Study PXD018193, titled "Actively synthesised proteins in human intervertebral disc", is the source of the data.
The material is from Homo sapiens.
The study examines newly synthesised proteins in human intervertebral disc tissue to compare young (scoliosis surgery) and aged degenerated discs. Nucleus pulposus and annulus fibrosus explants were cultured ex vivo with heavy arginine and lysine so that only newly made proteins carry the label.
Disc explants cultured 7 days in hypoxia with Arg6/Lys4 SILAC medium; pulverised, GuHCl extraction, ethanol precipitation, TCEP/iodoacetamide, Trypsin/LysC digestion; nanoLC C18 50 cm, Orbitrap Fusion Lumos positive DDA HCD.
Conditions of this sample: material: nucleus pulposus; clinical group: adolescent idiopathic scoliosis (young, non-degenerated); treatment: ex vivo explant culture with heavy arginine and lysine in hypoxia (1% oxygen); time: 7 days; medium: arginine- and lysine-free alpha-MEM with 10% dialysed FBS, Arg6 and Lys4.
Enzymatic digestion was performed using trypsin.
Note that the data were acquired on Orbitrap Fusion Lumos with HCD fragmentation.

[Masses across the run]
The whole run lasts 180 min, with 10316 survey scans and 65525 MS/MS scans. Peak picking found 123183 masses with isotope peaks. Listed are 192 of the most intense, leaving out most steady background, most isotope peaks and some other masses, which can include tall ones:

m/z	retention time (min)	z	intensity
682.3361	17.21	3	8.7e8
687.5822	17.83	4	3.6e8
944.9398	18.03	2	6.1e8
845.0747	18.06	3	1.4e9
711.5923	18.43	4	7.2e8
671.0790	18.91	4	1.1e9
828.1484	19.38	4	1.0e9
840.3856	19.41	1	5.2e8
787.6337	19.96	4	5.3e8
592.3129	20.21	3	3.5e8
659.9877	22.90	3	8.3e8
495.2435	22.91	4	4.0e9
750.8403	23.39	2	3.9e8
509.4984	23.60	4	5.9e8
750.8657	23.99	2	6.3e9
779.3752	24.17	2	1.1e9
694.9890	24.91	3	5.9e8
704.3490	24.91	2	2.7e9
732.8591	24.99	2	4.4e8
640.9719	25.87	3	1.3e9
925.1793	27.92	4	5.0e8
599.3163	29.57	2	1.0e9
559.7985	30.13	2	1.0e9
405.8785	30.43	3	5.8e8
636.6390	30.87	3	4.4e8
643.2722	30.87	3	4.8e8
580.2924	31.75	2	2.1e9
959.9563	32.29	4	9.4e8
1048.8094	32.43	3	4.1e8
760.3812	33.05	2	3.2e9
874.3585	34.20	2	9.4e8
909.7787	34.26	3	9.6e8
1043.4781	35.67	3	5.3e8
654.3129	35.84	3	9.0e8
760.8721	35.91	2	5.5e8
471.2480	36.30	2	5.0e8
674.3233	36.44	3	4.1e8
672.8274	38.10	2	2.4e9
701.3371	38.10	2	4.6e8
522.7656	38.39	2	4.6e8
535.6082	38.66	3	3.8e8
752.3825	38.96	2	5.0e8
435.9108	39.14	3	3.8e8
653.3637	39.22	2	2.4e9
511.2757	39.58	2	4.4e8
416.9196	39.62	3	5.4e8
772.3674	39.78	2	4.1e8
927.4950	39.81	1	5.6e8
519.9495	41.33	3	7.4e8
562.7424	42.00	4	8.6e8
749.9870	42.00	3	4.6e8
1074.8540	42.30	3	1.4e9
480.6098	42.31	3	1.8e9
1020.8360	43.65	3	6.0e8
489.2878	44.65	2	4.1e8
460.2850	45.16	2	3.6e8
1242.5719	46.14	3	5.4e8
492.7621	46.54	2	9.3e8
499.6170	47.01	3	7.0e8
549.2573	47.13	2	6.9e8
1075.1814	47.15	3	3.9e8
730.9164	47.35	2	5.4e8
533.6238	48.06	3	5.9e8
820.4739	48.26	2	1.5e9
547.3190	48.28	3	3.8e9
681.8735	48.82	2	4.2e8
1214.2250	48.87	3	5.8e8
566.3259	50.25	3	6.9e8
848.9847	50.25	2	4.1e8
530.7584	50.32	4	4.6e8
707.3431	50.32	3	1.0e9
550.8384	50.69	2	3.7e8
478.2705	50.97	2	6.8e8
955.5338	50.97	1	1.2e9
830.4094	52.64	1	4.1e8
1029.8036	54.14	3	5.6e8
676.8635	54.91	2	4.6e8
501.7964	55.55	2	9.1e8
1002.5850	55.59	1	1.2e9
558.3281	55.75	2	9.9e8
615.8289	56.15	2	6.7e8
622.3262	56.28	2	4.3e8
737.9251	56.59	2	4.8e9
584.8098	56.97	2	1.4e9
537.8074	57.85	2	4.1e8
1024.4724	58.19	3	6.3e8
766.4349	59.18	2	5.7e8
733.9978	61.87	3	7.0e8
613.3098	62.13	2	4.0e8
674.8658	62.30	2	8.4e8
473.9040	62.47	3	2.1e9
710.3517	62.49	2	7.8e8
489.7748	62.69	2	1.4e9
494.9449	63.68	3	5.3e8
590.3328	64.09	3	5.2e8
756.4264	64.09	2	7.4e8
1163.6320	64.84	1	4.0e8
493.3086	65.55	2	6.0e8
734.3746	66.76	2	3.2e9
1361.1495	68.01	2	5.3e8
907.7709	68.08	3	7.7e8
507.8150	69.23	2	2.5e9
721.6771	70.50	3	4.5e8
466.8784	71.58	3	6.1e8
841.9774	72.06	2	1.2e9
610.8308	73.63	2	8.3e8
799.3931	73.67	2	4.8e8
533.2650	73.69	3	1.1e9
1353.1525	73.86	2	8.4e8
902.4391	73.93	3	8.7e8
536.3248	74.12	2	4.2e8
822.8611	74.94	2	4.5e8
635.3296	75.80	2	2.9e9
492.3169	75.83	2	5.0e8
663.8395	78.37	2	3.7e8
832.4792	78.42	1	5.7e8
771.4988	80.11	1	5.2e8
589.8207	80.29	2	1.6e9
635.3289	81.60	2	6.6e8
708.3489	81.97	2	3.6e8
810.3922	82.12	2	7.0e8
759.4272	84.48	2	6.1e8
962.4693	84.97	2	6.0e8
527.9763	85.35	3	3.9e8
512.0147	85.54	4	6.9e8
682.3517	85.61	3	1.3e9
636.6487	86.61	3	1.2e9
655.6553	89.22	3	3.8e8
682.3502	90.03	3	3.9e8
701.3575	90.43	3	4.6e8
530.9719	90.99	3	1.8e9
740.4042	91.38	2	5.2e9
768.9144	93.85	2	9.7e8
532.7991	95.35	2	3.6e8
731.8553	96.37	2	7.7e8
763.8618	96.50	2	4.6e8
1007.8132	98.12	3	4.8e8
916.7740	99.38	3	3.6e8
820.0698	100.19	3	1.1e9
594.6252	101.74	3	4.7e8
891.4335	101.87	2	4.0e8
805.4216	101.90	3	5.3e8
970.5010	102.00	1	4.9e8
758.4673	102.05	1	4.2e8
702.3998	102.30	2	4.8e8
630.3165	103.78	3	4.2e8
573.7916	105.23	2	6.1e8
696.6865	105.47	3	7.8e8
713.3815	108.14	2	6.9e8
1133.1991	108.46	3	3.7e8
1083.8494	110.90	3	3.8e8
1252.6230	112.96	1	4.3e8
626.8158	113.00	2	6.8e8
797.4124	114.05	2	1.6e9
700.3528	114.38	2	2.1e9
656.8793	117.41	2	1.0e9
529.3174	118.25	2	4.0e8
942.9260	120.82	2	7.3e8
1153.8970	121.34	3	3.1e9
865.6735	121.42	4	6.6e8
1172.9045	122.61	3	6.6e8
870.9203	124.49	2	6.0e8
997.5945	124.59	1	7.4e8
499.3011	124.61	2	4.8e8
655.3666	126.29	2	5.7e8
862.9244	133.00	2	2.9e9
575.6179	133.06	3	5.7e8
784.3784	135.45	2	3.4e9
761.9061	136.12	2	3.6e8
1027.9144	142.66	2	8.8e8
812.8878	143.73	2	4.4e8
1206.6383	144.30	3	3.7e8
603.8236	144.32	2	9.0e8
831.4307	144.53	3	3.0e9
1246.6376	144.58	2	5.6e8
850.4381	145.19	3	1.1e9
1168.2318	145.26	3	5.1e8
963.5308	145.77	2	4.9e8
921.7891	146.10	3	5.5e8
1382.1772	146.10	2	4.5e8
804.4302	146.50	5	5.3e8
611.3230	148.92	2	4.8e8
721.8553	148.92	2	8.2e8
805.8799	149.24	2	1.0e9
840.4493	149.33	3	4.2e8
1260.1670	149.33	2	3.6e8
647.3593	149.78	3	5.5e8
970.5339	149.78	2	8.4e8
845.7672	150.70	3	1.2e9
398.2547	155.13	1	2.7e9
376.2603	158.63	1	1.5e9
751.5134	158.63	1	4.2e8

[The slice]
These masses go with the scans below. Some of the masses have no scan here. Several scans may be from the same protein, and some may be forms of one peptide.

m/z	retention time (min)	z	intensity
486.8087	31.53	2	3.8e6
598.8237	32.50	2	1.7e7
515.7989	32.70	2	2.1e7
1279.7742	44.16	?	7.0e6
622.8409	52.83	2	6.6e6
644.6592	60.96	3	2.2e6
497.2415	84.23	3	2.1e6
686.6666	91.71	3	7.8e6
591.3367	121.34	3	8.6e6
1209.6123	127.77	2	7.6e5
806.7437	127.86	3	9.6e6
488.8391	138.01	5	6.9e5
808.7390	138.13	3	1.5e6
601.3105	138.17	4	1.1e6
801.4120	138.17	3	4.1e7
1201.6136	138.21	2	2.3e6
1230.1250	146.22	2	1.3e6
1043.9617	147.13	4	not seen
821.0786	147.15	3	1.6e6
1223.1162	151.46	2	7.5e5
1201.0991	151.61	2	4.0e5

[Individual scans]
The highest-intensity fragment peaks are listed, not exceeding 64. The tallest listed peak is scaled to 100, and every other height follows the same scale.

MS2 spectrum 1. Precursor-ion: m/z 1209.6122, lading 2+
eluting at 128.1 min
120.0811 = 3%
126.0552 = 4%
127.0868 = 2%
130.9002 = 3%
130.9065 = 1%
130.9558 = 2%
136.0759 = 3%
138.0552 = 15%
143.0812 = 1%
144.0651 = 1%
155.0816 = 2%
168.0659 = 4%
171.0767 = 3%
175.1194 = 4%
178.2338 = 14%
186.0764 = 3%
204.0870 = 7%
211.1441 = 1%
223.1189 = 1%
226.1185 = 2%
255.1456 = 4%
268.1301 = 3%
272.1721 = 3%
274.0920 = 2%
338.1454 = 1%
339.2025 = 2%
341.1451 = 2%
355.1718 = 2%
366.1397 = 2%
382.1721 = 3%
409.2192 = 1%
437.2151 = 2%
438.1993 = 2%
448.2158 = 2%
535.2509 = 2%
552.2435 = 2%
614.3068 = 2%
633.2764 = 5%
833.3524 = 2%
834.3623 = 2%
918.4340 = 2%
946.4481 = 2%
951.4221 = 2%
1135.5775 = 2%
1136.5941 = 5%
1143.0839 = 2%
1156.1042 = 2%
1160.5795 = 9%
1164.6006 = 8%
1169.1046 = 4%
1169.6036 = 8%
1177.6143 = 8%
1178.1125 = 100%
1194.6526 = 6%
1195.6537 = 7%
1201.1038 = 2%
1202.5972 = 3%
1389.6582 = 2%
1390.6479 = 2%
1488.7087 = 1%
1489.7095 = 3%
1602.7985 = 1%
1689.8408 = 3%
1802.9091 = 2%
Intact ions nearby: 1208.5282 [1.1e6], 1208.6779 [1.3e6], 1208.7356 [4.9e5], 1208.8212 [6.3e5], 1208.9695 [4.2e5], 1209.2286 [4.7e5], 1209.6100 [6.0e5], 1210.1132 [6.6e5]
Peaks accounted for: y1 at 175.1194, y2 at 272.1721, y5 at 633.2764, y7 at 833.3524, y8 at 946.4481, y10 at 1160.5795, y12 at 1389.6582, y13 at 1488.7087, y2-NH3 at 255.1456, b3-CH4SO at 355.1718, b11-CH4SO at 1194.6526, precursor-CH4SO++ at 1177.6143, precursor-NH3++ at 1201.1038, b11-CH4SO isotope at 1195.6537
Candidate: M(+15.99)RDVVLSIVNDLTIAESNC(+57.02)PR (90%)
Source protein: Collagen alpha-3(VI) chain (COL6A3, P12111)

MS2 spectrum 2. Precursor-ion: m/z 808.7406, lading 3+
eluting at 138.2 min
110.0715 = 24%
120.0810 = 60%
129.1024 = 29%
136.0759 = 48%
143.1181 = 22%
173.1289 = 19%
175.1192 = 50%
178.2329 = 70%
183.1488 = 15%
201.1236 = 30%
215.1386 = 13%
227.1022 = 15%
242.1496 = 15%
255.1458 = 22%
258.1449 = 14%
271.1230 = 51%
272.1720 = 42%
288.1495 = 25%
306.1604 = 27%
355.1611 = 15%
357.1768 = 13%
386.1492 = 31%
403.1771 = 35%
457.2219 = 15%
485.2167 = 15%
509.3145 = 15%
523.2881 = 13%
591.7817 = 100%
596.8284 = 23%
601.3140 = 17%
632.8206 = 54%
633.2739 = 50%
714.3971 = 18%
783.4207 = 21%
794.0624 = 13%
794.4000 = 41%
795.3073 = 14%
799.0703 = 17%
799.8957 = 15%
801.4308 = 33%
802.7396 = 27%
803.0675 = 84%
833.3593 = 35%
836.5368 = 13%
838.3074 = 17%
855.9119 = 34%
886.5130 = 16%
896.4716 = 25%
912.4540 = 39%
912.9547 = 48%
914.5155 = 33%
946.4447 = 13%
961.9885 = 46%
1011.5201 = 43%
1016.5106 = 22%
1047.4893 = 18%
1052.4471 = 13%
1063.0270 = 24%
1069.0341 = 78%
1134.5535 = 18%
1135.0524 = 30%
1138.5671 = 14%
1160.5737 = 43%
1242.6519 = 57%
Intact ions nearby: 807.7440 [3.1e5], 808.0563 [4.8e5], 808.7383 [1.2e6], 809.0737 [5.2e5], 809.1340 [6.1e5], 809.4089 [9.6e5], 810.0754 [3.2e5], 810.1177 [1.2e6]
Compared with scan 1, this peptide measures about 5.99 Da heavier. Recurring here: that scan's y1, y2, y5, y7, y8 and y10.
Peaks accounted for: y1 at 175.1192, y2 at 272.1720, y5 at 633.2739, y7 at 833.3593, y8 at 946.4447, y9 at 1047.4893, y10 at 1160.5737, y15++ at 855.9119, y16++ at 912.4540, y17++ at 961.9885, y18++ at 1011.5201, y19++ at 1069.0341, b2 at 288.1495, b3 at 403.1771, b5 at 601.3140, b6 at 714.3971, b7 at 801.4308, b8 at 914.5155, b11++ at 632.8206, b16++ at 896.4716, y2-NH3 at 255.1458, y20-NH3++ at 1138.5671, b2-NH3 at 271.1230, b3-NH3 at 386.1492, b4-NH3 at 485.2167, b7-H2O at 783.4207, precursor-H2O+++ at 802.7396, precursor-NH3+++ at 803.0675, internal LS-CO at 173.1289, internal LS at 201.1236, internal LT at 215.1386, y16++ isotope at 912.9547
Candidate: MRDVVLSIVNDLTIAESNC(+57.02)PR plus a sodium ion in place of a proton (+21.982 Da), site not determined (90%)
Source protein: Collagen alpha-3(VI) chain (COL6A3, P12111)

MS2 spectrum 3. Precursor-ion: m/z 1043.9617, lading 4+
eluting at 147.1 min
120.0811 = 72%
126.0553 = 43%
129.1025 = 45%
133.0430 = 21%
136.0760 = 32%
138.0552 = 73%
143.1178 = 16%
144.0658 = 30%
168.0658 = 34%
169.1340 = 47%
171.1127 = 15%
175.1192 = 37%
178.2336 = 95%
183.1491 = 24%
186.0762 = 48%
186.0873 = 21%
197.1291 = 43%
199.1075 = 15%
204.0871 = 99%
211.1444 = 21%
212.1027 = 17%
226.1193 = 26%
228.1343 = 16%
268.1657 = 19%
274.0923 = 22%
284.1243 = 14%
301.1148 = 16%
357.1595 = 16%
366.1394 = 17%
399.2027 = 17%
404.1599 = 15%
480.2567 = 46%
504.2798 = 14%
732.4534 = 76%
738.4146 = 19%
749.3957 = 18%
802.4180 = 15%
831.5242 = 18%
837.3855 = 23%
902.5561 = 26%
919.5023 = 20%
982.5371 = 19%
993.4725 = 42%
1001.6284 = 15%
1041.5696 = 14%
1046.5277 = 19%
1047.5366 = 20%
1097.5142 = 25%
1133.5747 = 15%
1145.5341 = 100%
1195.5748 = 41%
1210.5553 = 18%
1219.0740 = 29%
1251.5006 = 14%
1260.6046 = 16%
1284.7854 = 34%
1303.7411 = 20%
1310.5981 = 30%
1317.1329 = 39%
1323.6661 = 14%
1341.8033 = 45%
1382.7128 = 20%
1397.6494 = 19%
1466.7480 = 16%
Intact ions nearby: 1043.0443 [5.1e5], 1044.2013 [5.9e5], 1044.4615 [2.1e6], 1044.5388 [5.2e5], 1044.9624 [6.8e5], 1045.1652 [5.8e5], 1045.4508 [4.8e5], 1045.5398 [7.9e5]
Peaks accounted for: y1 at 175.1192, y4 at 480.2567, y7 at 837.3855, y9 at 993.4725, y12 at 1310.5981, y21++ at 1145.5341, y22++ at 1219.0740, y24++ at 1317.1329, b3 at 404.1599, b10 at 1251.5006, y22-NH3++ at 1210.5553, b2-H2O at 226.1193, internal GPL at 268.1657, internal C(+57.02)PV at 357.1595, immonium F at 120.0811, immonium C(cam) at 133.0430, immonium Y at 136.0760
Candidate: DKC(+57.02)PC(+57.02)C(+57.02)YGPLEC(+57.02)PVFPTELAFALDTSEGVNQDTFGR plus a sodium ion in place of a proton (+21.982 Da), site not determined (40%)
Source protein: Collagen alpha-3(VI) chain (COL6A3, P12111), if the peptide is right

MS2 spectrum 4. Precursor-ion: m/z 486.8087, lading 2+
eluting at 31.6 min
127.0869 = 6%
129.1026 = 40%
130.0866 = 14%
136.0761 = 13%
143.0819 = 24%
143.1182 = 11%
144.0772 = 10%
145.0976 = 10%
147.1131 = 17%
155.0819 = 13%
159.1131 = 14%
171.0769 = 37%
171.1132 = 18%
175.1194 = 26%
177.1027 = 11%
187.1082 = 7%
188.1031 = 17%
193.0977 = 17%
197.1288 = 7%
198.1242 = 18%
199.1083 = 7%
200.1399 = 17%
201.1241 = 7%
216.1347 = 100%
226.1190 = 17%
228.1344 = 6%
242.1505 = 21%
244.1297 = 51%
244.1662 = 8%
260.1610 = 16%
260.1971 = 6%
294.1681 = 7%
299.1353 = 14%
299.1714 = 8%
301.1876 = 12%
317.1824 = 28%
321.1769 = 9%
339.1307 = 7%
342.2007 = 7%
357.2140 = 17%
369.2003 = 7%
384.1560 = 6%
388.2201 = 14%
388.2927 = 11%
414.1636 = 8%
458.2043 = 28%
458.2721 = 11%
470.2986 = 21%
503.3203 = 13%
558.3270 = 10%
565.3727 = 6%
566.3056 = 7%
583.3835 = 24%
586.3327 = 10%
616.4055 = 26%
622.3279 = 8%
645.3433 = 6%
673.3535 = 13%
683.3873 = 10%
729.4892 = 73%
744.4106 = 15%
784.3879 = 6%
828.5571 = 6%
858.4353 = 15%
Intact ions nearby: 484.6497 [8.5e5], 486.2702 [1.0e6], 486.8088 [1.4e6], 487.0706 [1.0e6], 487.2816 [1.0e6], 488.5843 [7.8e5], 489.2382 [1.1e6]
Peaks accounted for: y1 at 147.1131, y2 at 260.1971, y3 at 388.2927, y4 at 503.3203, y5 at 616.4055, y6 at 729.4892, y7 at 828.5571, b2 at 244.1297, b3 at 357.2140, b4 at 470.2986, y1-H2O at 129.1026, y1-NH3 at 130.0866, b2-H2O at 226.1190, a2 at 216.1347, internal LLD at 342.2007
Candidate: (+57.02)-SVLLDKIK (85%)
Source protein: Collagen alpha-3(VI) chain (COL6A3, P12111)

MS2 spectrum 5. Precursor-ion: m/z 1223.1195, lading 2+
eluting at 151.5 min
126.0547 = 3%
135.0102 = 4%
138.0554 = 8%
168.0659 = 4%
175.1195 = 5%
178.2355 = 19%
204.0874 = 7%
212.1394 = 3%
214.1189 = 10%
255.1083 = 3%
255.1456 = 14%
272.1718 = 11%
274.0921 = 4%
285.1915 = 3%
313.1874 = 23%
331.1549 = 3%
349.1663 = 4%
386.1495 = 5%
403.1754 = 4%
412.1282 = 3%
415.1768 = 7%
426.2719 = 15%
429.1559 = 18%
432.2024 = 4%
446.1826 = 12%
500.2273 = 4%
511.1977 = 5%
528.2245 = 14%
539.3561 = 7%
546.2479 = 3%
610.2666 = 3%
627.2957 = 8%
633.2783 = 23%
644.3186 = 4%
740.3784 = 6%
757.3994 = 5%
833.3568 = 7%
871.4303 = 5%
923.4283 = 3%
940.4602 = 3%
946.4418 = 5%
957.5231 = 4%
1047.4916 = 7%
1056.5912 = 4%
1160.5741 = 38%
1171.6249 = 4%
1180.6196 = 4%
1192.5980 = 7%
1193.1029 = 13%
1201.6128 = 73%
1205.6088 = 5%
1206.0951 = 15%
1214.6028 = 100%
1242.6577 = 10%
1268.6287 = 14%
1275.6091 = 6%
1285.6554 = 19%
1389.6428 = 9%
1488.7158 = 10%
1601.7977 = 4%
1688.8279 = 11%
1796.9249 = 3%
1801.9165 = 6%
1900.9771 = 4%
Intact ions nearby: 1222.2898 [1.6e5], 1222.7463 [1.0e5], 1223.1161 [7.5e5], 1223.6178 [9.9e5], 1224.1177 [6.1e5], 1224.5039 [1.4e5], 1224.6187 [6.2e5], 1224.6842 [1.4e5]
Compared with scan 2, the neutral mass is about 21.02 Da heavier. The peaks in common include that scan's y1, y2, y5, y7, y8, y9 and y10.
Peaks accounted for: y1 at 175.1195, y2 at 272.1718, y3 at 432.2024, y4 at 546.2479, y5 at 633.2783, y7 at 833.3568, y8 at 946.4418, y9 at 1047.4916, y10 at 1160.5741, y11 at 1275.6091, y12 at 1389.6428, y13 at 1488.7158, y14 at 1601.7977, y15 at 1688.8279, y16 at 1801.9165, y17 at 1900.9771, b2 at 331.1549, b3 at 446.1826, b5 at 644.3186, b6 at 757.3994, b8 at 957.5231, b9 at 1056.5912, b11 at 1285.6554, y2-NH3 at 255.1456, y3-NH3 at 415.1768, b3-NH3 at 429.1559, b4-NH3 at 528.2245, b5-NH3 at 627.2957, b6-NH3 at 740.3784, b11-NH3 at 1268.6287, precursor-NH3++ at 1214.6028, internal VN at 214.1189
Candidate: (+43.01)-MRDVVLSIVNDLTIAESNC(+57.02)PR (90%)
Source protein: Collagen alpha-3(VI) chain (COL6A3, P12111)

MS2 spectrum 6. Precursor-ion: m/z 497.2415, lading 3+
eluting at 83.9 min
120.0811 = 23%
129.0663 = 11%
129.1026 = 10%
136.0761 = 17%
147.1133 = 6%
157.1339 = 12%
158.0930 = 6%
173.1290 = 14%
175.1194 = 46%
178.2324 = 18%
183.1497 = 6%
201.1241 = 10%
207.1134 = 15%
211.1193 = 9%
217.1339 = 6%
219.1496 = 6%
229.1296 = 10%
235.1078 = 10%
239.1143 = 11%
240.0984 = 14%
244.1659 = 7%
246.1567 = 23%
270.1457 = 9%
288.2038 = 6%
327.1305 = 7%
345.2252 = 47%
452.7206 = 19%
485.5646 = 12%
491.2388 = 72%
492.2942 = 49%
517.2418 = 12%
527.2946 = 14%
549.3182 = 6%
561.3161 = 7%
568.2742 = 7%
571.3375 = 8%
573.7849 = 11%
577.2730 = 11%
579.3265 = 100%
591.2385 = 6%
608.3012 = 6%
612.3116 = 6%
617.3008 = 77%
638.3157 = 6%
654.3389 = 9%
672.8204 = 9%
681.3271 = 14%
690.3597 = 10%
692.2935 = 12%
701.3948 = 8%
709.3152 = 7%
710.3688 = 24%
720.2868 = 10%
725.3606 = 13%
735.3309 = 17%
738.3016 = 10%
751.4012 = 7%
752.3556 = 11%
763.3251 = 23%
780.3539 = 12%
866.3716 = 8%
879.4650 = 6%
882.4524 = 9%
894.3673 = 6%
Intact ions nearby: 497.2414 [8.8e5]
Peaks accounted for: y1 at 175.1194, y2 at 246.1567, y3 at 345.2252, y4 at 492.2942, y5 at 579.3265, y6 at 710.3688, y8 at 882.4524, y9++ at 517.2418, y10++ at 573.7849, y11++ at 617.3008, y12++ at 681.3271, b6 at 709.3152, b7 at 780.3539, y1-NH3 at 158.0930, y5-H2O at 561.3161, y11-H2O++ at 608.3012, y12-NH3++ at 672.8204, b2-H2O at 239.1143, b2-NH3 at 240.0984, b3-NH3 at 327.1305, b5-NH3 at 591.2385, b6-NH3 at 692.2935, b7-NH3 at 763.3251, b8-NH3 at 894.3673, a2 at 229.1296, a7 at 752.3556, precursor-H2O+++ at 491.2388, internal SL-CO at 173.1290, internal SL at 201.1241, internal SF-CO at 207.1134, internal SF at 235.1078, immonium F at 120.0811
Candidate: QQSLETAMSFVAR + a sodium ion in place of a proton (+21.982 Da) (site open) (90%)
Source protein: Collagen alpha-3(VI) chain (COL6A3, P12111)

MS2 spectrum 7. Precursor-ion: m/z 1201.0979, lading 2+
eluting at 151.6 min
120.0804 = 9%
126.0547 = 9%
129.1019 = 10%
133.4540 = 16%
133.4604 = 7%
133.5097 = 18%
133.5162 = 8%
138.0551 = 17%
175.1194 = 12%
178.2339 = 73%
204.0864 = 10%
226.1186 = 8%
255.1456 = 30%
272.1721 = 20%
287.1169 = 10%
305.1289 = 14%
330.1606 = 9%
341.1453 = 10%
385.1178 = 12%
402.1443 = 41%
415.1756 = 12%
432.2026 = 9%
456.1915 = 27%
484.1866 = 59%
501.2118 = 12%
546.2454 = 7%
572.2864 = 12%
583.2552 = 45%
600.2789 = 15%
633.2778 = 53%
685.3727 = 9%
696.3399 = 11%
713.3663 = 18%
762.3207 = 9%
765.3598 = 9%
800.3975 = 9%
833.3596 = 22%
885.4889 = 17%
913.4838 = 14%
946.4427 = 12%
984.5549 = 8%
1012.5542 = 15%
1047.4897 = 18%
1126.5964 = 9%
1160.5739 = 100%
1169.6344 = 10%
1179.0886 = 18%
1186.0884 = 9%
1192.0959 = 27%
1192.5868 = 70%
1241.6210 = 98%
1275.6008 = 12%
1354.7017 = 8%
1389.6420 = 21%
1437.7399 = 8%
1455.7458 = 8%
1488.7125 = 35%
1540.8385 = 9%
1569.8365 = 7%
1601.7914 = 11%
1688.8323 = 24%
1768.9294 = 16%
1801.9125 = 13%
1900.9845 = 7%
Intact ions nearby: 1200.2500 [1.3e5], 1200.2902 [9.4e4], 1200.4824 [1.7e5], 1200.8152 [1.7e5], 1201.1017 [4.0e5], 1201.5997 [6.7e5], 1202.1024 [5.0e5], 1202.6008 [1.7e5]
Peaks accounted for: none made
Candidate: no reliable match

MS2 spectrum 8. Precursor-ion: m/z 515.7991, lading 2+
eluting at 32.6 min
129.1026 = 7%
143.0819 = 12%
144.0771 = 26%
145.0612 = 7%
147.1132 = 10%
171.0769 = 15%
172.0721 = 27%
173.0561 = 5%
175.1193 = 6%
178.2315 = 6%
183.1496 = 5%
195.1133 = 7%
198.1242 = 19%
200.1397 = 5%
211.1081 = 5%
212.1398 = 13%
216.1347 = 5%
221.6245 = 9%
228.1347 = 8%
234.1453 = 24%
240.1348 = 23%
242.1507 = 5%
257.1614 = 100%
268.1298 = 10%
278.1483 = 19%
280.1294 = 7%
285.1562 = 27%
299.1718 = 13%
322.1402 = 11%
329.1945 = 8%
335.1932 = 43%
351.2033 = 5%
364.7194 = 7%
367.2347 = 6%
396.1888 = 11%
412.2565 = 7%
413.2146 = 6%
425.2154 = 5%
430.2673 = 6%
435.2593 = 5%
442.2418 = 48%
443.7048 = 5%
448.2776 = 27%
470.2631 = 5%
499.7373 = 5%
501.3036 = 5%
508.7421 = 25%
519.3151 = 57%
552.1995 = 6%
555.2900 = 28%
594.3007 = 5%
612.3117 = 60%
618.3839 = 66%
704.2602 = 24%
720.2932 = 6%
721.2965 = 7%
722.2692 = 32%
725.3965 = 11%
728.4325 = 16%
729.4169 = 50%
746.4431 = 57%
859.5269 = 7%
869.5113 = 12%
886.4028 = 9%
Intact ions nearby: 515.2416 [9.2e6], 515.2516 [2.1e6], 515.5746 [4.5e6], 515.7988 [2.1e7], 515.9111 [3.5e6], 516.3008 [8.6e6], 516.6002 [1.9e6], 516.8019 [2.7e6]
Peaks accounted for: y1 at 147.1132, y2 at 234.1453, y3 at 335.1932, y4 at 448.2776, y5 at 519.3151, y6 at 618.3839, y7 at 746.4431, y8 at 859.5269, y8++ at 430.2673, b1 at 172.0721, b2 at 285.1562, b3 at 413.2146, y1-H2O at 129.1026, y2-H2O at 216.1347, y5-H2O at 501.3036, y7-H2O at 728.4325, y7-NH3 at 729.4169, y7-H2O++ at 364.7194, b2-NH3 at 268.1298, b3-NH3 at 396.1888, a1 at 144.0771, a2 at 257.1614, internal QV-CO at 200.1397, internal QV at 228.1347, internal LQ at 242.1507, internal QVA at 299.1718, internal LQVA at 412.2565
Candidate: (+57.02)-NLQVALTSK (80%)
Source protein: Collagen alpha-3(VI) chain (COL6A3, P12111), if the peptide is right

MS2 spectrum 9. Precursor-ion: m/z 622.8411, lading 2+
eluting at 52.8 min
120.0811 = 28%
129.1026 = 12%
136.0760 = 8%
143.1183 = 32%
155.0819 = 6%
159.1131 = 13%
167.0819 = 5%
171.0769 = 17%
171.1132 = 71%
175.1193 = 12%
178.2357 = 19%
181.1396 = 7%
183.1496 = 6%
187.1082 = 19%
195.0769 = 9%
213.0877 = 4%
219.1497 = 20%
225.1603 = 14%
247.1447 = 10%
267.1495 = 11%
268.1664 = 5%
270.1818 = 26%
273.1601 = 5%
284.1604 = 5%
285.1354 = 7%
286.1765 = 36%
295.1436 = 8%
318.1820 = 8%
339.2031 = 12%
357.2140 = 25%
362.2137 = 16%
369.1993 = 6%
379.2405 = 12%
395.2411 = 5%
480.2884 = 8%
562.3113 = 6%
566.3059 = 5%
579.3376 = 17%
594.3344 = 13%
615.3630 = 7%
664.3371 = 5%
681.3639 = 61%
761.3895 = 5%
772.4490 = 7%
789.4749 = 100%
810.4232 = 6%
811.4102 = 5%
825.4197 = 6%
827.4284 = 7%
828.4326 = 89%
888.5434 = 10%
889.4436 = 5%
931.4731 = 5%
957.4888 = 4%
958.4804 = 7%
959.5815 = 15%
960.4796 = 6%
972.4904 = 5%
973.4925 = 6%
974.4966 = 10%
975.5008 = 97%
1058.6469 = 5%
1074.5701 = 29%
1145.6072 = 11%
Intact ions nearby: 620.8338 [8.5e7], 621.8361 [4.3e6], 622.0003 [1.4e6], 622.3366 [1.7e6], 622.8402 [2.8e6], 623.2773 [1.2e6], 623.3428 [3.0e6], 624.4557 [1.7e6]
Peaks accounted for: y1 at 181.1396, y3 at 379.2405, y4 at 480.2884, y5 at 594.3344, y6 at 681.3639, y7 at 828.4326, y8 at 975.5008, y9 at 1074.5701, y10 at 1145.6072, b2 at 171.1132, b3 at 270.1818, y3-NH3 at 362.2137, y6-NH3 at 664.3371, y7-H2O at 810.4232, y7-NH3 at 811.4102, y8-H2O at 957.4888, y8-NH3 at 958.4804, a2 at 143.1183, internal VF-CO at 219.1497, internal VF at 247.1447, internal FF-CO at 267.1495, internal FF at 295.1436, internal AVF at 318.1820, immonium F at 120.0811
Candidate: VAVFFSNTPTR(+6.02) (99%)
Source protein: Collagen alpha-3(VI) chain (COL6A3, P12111)

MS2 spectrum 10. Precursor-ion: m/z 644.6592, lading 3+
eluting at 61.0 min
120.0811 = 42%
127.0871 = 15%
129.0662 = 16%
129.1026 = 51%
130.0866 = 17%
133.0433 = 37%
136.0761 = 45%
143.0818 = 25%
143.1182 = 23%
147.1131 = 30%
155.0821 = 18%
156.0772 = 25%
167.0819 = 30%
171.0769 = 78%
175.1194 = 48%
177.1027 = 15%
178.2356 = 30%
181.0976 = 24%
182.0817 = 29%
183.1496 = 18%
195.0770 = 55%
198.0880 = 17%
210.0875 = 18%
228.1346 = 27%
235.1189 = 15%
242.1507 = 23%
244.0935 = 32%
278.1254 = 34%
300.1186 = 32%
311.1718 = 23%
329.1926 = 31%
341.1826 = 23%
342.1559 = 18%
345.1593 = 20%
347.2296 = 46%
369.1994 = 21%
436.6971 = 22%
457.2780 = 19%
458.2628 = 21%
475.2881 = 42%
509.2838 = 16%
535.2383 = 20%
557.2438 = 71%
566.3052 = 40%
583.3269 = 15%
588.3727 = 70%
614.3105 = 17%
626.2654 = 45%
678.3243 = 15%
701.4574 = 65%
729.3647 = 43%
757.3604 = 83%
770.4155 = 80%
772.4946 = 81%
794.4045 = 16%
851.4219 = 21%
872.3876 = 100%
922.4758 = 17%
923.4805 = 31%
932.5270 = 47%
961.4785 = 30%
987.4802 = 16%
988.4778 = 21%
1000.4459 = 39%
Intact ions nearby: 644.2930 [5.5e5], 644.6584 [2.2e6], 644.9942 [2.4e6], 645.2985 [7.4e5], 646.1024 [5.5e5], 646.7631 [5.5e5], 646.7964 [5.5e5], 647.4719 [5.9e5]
Peaks accounted for: y1 at 147.1131, y3 at 347.2296, y4 at 475.2881, y5 at 588.3727, y6 at 701.4574, y7 at 772.4946, y8 at 932.5270, b5 at 557.2438, b7 at 757.3604, b8 at 872.3876, b8++ at 436.6971, b9 at 1000.4459, y1-H2O at 129.1026, y1-NH3 at 130.0866, y4-H2O at 457.2780, y4-NH3 at 458.2628, b6-H2O at 626.2654, a7 at 729.3647, internal C(+57.02)AL at 345.1593, immonium C(cam) at 133.0433
Candidate: (+57.02)-GNRGDSIDQC(+57.02)ALIQSIK (50%) or GNRGD(+57.02)SIDQC(+57.02)ALIQSIK (10%)
Positional isomers that this scan does not fully resolve.
Source protein: Collagen alpha-3(VI) chain (COL6A3, P12111), if the peptide is right

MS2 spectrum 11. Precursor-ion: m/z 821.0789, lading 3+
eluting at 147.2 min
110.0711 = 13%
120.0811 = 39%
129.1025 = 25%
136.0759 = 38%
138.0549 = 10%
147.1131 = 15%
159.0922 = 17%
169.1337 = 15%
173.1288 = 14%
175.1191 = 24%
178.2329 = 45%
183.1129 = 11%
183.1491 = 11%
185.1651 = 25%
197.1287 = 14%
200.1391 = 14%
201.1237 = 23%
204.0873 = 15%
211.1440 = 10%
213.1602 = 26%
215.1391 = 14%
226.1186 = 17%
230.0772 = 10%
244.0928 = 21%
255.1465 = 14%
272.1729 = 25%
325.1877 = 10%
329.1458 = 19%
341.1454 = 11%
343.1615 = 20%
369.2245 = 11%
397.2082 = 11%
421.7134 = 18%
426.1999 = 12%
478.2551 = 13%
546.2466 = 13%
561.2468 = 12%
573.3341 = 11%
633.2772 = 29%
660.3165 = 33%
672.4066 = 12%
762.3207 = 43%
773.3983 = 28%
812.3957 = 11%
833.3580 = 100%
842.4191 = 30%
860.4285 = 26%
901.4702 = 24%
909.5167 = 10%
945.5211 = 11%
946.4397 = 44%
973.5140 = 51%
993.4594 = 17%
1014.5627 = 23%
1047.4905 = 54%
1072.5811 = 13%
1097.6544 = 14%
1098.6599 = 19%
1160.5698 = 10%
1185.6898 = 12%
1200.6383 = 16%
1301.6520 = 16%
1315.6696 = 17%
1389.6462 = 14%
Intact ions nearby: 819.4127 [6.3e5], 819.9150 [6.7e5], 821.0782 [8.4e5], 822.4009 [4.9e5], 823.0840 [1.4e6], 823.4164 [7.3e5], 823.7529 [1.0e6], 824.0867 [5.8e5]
Relative to scan 5, this peptide measures about 15.99 Da heavier. Shared peaks include scan 5's y2, y4, y5, y7, y8, y9, y10 and y12. Shifted by that mass: scan 5's b5 to 660.3165, b6 to 773.3983, b8 to 973.5140, b9 to 1072.5811, b11 to 1301.6520.
Peaks accounted for: y1 at 175.1191, y2 at 272.1729, y4 at 546.2466, y5 at 633.2772, y6 at 762.3207, y7 at 833.3580, y8 at 946.4397, y9 at 1047.4905, y10 at 1160.5698, y12 at 1389.6462, b4 at 561.2468, b5 at 660.3165, b6 at 773.3983, b7 at 860.4285, b8 at 973.5140, b9 at 1072.5811, b11 at 1301.6520, y2-NH3 at 255.1465, b7-H2O at 842.4191, b7-H2O++ at 421.7134, b8-CH4SO at 909.5167, b8-H2O++ at 478.2551, a8 at 945.5211, internal LS-CO at 173.1288, internal LS-H2O at 183.1129, internal VL-CO at 185.1651, internal LT-H2O at 197.1287, internal LS at 201.1237, internal VL at 213.1602, internal LT at 215.1391, internal ND at 230.0772, internal VND at 329.1458, internal NDL at 343.1615
Candidate: (+43.01)-M(+15.99)RDVVLSIVNDLTIAESNC(+57.02)PR (60%)
Source protein: Collagen alpha-3(VI) chain (COL6A3, P12111), if the peptide is right

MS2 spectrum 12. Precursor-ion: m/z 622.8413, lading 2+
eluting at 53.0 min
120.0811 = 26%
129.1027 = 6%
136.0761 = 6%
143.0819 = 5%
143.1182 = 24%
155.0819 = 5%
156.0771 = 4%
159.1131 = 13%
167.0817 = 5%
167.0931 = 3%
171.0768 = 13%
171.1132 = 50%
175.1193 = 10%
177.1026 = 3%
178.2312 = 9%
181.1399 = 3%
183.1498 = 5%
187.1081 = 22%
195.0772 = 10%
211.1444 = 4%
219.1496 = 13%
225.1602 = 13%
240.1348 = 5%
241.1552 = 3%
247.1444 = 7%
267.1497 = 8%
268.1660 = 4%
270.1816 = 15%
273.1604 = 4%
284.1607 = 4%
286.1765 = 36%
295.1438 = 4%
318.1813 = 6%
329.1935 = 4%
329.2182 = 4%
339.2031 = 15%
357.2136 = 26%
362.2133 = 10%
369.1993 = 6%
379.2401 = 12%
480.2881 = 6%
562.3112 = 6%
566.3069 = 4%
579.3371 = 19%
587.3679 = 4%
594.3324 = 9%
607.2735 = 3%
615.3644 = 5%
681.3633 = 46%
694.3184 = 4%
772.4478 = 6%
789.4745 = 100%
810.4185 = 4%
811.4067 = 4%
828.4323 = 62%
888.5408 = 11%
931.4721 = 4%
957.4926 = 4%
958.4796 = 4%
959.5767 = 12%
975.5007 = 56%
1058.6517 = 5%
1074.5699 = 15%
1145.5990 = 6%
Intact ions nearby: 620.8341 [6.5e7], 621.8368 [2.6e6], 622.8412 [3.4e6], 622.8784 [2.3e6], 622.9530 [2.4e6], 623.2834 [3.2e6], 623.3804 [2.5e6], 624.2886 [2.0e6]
The same precursor as scan 9 and at about the same time. Recurring here: that scan's y3, y4, y5, y6, y7, y8, y9 and y10.
Peaks accounted for: y1 at 181.1399, y3 at 379.2401, y4 at 480.2881, y5 at 594.3324, y6 at 681.3633, y7 at 828.4323, y8 at 975.5007, y9 at 1074.5699, y10 at 1145.5990, b2 at 171.1132, b3 at 270.1816, y3-NH3 at 362.2133, y7-H2O at 810.4185, y7-NH3 at 811.4067, y8-H2O at 957.4926, y8-NH3 at 958.4796, a2 at 143.1182, internal VF-CO at 219.1496, internal VF at 247.1444, internal FF-CO at 267.1497, internal FF at 295.1438, internal AVF at 318.1813, immonium F at 120.0811
Candidate: VAVFFSNTPTR(+6.02) (99%)
Source protein: Collagen alpha-3(VI) chain (COL6A3, P12111)

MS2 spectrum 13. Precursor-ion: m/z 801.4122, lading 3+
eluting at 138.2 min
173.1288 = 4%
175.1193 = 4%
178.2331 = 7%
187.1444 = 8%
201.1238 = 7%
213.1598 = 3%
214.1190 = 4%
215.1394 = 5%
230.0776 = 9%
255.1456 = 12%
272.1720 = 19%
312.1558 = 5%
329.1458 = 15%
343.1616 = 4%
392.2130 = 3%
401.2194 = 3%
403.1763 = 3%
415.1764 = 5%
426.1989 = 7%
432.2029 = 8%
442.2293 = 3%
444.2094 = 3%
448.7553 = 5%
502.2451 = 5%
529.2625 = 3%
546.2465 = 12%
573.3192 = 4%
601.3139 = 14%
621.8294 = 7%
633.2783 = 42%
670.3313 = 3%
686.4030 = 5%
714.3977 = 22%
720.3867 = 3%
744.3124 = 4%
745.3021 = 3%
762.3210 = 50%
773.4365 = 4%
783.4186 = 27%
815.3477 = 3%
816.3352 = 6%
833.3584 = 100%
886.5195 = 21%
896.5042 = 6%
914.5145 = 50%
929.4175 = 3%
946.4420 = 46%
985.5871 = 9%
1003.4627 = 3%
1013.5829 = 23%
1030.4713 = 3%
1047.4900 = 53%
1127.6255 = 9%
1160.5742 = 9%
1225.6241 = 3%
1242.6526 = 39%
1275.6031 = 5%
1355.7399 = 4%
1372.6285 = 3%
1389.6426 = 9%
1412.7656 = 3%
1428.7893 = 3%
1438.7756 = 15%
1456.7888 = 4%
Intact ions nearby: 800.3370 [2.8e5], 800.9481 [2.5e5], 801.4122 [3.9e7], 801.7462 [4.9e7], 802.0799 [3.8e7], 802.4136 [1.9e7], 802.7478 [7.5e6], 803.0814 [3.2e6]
Compared with scan 1, the neutral mass is about 16.00 Da lighter. The peaks in common include scan 1's y1, y2, y5, y7, y8, y10 and y12.
Peaks accounted for: y1 at 175.1193, y2 at 272.1720, y3 at 432.2029, y4 at 546.2465, y5 at 633.2783, y6 at 762.3210, y7 at 833.3584, y8 at 946.4420, y9 at 1047.4900, y10 at 1160.5742, y11 at 1275.6031, y12 at 1389.6426, b3 at 403.1763, b4 at 502.2451, b5 at 601.3139, b6 at 714.3977, b7++ at 401.2194, b8 at 914.5145, b9 at 1013.5829, b10 at 1127.6255, b11 at 1242.6526, b11++ at 621.8294, b12 at 1355.7399, b13 at 1456.7888, y2-NH3 at 255.1456, y3-NH3 at 415.1764, y6-H2O at 744.3124, y7-H2O at 815.3477, y7-NH3 at 816.3352, y8-NH3 at 929.4175, y9-NH3 at 1030.4713, y12-NH3 at 1372.6285, b7-H2O at 783.4186, b7-H2O++ at 392.2130, b8-H2O at 896.5042, b8-H2O++ at 448.7553, b11-NH3 at 1225.6241, b13-H2O at 1438.7756, b13-NH3++ at 720.3867, a5 at 573.3192, a6 at 686.4030, a8 at 886.5195, a9 at 985.5871, a13 at 1428.7893, internal LS-CO at 173.1288, internal LT-CO at 187.1444, internal LS at 201.1238, internal VL at 213.1598, internal VN at 214.1190, internal LT at 215.1394, internal ND at 230.0776, internal VND at 329.1458, internal NDL at 343.1616, internal IVND at 442.2293, internal NDLT at 444.2094
Candidate: MRDVVLSIVNDLTIAESNC(+57.02)PR (99%)
Source protein: Collagen alpha-3(VI) chain (COL6A3, P12111)

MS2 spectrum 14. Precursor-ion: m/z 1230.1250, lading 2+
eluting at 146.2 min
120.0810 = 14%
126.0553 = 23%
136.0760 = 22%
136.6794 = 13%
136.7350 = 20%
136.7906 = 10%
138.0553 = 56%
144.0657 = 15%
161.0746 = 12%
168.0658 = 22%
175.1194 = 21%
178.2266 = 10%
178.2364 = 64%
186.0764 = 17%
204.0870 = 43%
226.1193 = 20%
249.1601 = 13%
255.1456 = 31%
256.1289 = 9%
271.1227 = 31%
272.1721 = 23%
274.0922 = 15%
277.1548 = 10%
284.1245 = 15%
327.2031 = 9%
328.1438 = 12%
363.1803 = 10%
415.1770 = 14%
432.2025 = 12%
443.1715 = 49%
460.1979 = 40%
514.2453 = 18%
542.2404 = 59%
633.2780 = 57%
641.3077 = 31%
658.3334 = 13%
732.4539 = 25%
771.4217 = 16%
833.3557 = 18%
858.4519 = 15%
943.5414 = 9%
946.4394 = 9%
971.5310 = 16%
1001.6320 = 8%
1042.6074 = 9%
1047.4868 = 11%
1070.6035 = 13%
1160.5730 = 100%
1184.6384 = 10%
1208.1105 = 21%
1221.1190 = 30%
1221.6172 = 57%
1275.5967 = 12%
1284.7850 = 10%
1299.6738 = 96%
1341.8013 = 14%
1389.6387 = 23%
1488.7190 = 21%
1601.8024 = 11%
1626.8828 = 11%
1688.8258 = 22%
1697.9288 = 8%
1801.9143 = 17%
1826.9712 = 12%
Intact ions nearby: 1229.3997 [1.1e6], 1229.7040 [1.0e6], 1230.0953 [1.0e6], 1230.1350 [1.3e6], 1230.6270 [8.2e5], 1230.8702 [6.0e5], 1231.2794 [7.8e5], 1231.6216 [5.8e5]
Compared with scan 13, this peptide measures about 57.02 Da heavier. Shared peaks include scan 13's y3, y5, y7, y8, y9, y10, y11 and y12. Moved by the same mass: scan 13's b3 to 460.1979, b5 to 658.3334, b6 to 771.4217, b8 to 971.5310, b9 to 1070.6035.
Peaks accounted for: y1 at 175.1194, y2 at 272.1721, y3 at 432.2025, y5 at 633.2780, y7 at 833.3557, y8 at 946.4394, y9 at 1047.4868, y10 at 1160.5730, y11 at 1275.5967, y12 at 1389.6387, y13 at 1488.7190, y14 at 1601.8024, y15 at 1688.8258, y16 at 1801.9143, b3 at 460.1979, b5 at 658.3334, b6 at 771.4217, b7 at 858.4519, b8 at 971.5310, b9 at 1070.6035, b10 at 1184.6384, b11 at 1299.6738, b14 at 1626.8828, b15 at 1697.9288, b16 at 1826.9712, y2-NH3 at 255.1456, y3-NH3 at 415.1770, b2-NH3 at 328.1438, b3-NH3 at 443.1715, b4-NH3 at 542.2404, b5-NH3 at 641.3077, a1 at 161.0746, a8 at 943.5414, a9 at 1042.6074, precursor-H2O++ at 1221.1190, precursor-NH3++ at 1221.6172, internal IVN at 327.2031
Candidate: (+57.02)-MRDVVLSIVNDLTIAESNC(+57.02)PR (70%)
Source protein: Collagen alpha-3(VI) chain (COL6A3, P12111), if the peptide is right

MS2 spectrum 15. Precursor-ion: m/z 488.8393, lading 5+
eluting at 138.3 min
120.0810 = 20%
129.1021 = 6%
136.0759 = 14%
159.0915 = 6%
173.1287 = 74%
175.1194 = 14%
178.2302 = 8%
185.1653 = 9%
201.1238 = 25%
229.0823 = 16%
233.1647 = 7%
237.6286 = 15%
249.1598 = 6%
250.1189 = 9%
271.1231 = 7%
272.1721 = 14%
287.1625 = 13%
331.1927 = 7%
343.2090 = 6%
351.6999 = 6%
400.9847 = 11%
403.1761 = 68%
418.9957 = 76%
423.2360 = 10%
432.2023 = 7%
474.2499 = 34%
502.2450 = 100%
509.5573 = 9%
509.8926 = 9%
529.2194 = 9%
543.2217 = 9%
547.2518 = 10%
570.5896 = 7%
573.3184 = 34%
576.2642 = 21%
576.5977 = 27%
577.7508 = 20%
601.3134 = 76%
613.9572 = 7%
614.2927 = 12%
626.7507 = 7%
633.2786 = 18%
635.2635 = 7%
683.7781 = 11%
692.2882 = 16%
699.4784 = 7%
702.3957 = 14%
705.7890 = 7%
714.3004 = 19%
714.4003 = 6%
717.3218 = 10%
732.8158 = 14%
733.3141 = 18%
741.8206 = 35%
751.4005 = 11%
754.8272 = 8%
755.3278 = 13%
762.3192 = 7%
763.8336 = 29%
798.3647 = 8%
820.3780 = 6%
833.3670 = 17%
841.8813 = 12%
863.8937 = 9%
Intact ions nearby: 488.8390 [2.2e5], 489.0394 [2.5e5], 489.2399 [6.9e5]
Peaks accounted for: none made
Candidate: not identified

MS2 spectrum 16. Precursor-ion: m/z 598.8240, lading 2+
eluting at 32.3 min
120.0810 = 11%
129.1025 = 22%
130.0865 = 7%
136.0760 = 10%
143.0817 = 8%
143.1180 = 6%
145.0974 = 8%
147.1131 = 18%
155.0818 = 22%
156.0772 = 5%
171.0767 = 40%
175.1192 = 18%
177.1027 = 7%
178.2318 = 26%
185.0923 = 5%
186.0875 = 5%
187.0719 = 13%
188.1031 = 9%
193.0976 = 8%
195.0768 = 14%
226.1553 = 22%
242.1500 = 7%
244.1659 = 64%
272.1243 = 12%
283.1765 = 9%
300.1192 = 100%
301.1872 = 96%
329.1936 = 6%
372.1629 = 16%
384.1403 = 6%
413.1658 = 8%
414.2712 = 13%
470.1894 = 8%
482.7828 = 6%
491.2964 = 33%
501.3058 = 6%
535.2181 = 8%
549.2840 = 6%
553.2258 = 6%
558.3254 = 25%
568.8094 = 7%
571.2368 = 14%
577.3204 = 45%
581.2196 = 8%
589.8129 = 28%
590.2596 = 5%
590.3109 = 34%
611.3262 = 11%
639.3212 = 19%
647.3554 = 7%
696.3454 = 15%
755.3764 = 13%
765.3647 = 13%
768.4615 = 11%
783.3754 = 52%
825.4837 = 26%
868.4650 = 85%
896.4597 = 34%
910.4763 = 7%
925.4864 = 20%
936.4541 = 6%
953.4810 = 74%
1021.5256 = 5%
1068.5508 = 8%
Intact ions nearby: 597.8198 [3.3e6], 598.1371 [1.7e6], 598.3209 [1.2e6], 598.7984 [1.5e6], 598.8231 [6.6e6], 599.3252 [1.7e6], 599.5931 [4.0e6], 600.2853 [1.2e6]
Peaks accounted for: y1 at 147.1131, y2 at 244.1659, y3 at 301.1872, y4 at 414.2712, y5 at 501.3058, y6 at 558.3254, y8 at 768.4615, y9 at 825.4837, y10++ at 491.2964, b3 at 372.1629, b6 at 639.3212, b7 at 696.3454, b8 at 783.3754, b9 at 896.4597, b10 at 953.4810, y1-H2O at 129.1025, y1-NH3 at 130.0865, y2-H2O at 226.1553, y3-H2O at 283.1765, y10-NH3++ at 482.7828, b8-H2O at 765.3647, b10-NH3 at 936.4541, a6 at 611.3262, a8 at 755.3764, a9 at 868.4650, a10 at 925.4864, precursor-H2O++ at 589.8129, precursor-NH3++ at 590.3109, internal GP at 155.0818
Candidate: (+43.01)-GDRGPIGSIGPK (85%)
Source protein: Collagen alpha-3(VI) chain (COL6A3, P12111)

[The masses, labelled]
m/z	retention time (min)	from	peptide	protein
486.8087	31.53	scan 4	(+57.02)-SVLLDKIK	COL6A3
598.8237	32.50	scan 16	(+43.01)-GDRGPIGSIGPK	COL6A3
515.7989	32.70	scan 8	(+57.02)-NLQVALTSK (uncertain)	COL6A3, if the peptide is right
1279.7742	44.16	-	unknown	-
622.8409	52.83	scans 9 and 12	VAVFFSNTPTR(+6.02)	COL6A3
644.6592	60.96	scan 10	(+57.02)-GNRGDSIDQC(+57.02)ALIQSIK (uncertain)	COL6A3, if the peptide is right
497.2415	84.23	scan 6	QQSLETAMSFVAR and a sodium ion in place of a proton (+21.982 Da), position not fixed by the fragments	COL6A3
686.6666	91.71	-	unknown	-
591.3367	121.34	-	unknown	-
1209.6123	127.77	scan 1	M(+15.99)RDVVLSIVNDLTIAESNC(+57.02)PR	COL6A3
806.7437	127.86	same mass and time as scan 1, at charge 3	M(+15.99)RDVVLSIVNDLTIAESNC(+57.02)PR	COL6A3
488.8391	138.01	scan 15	unknown	-
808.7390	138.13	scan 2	MRDVVLSIVNDLTIAESNC(+57.02)PR plus a sodium ion in place of a proton (+21.982 Da), site not determined	COL6A3
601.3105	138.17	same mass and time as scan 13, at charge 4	MRDVVLSIVNDLTIAESNC(+57.02)PR	COL6A3
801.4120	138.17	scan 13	MRDVVLSIVNDLTIAESNC(+57.02)PR	COL6A3
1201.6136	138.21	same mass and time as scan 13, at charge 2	MRDVVLSIVNDLTIAESNC(+57.02)PR	COL6A3
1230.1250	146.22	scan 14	(+57.02)-MRDVVLSIVNDLTIAESNC(+57.02)PR (uncertain)	COL6A3, if the peptide is right
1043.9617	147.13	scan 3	DKC(+57.02)PC(+57.02)C(+57.02)YGPLEC(+57.02)PVFPTELAFALDTSEGVNQDTFGR plus a sodium ion in place of a proton (+21.982 Da), site not determined (only a guess)	COL6A3, if the peptide is right
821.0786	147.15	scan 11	(+43.01)-M(+15.99)RDVVLSIVNDLTIAESNC(+57.02)PR (uncertain)	COL6A3, if the peptide is right
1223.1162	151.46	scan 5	(+43.01)-MRDVVLSIVNDLTIAESNC(+57.02)PR	COL6A3
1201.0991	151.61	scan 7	unknown	-

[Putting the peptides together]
- Scans 1, 2, 4, 5, 6, 9, 12, 13 and 16: 5 peptides of Collagen alpha-3(VI) chain (COL6A3, P12111). These scans cover residues 2041-2052, 2421-2441, 2467-2474, 2484-2496 and 2511-2521 of its 3177 residues. Scans 3, 8, 10, 11 and 14 may belong here too.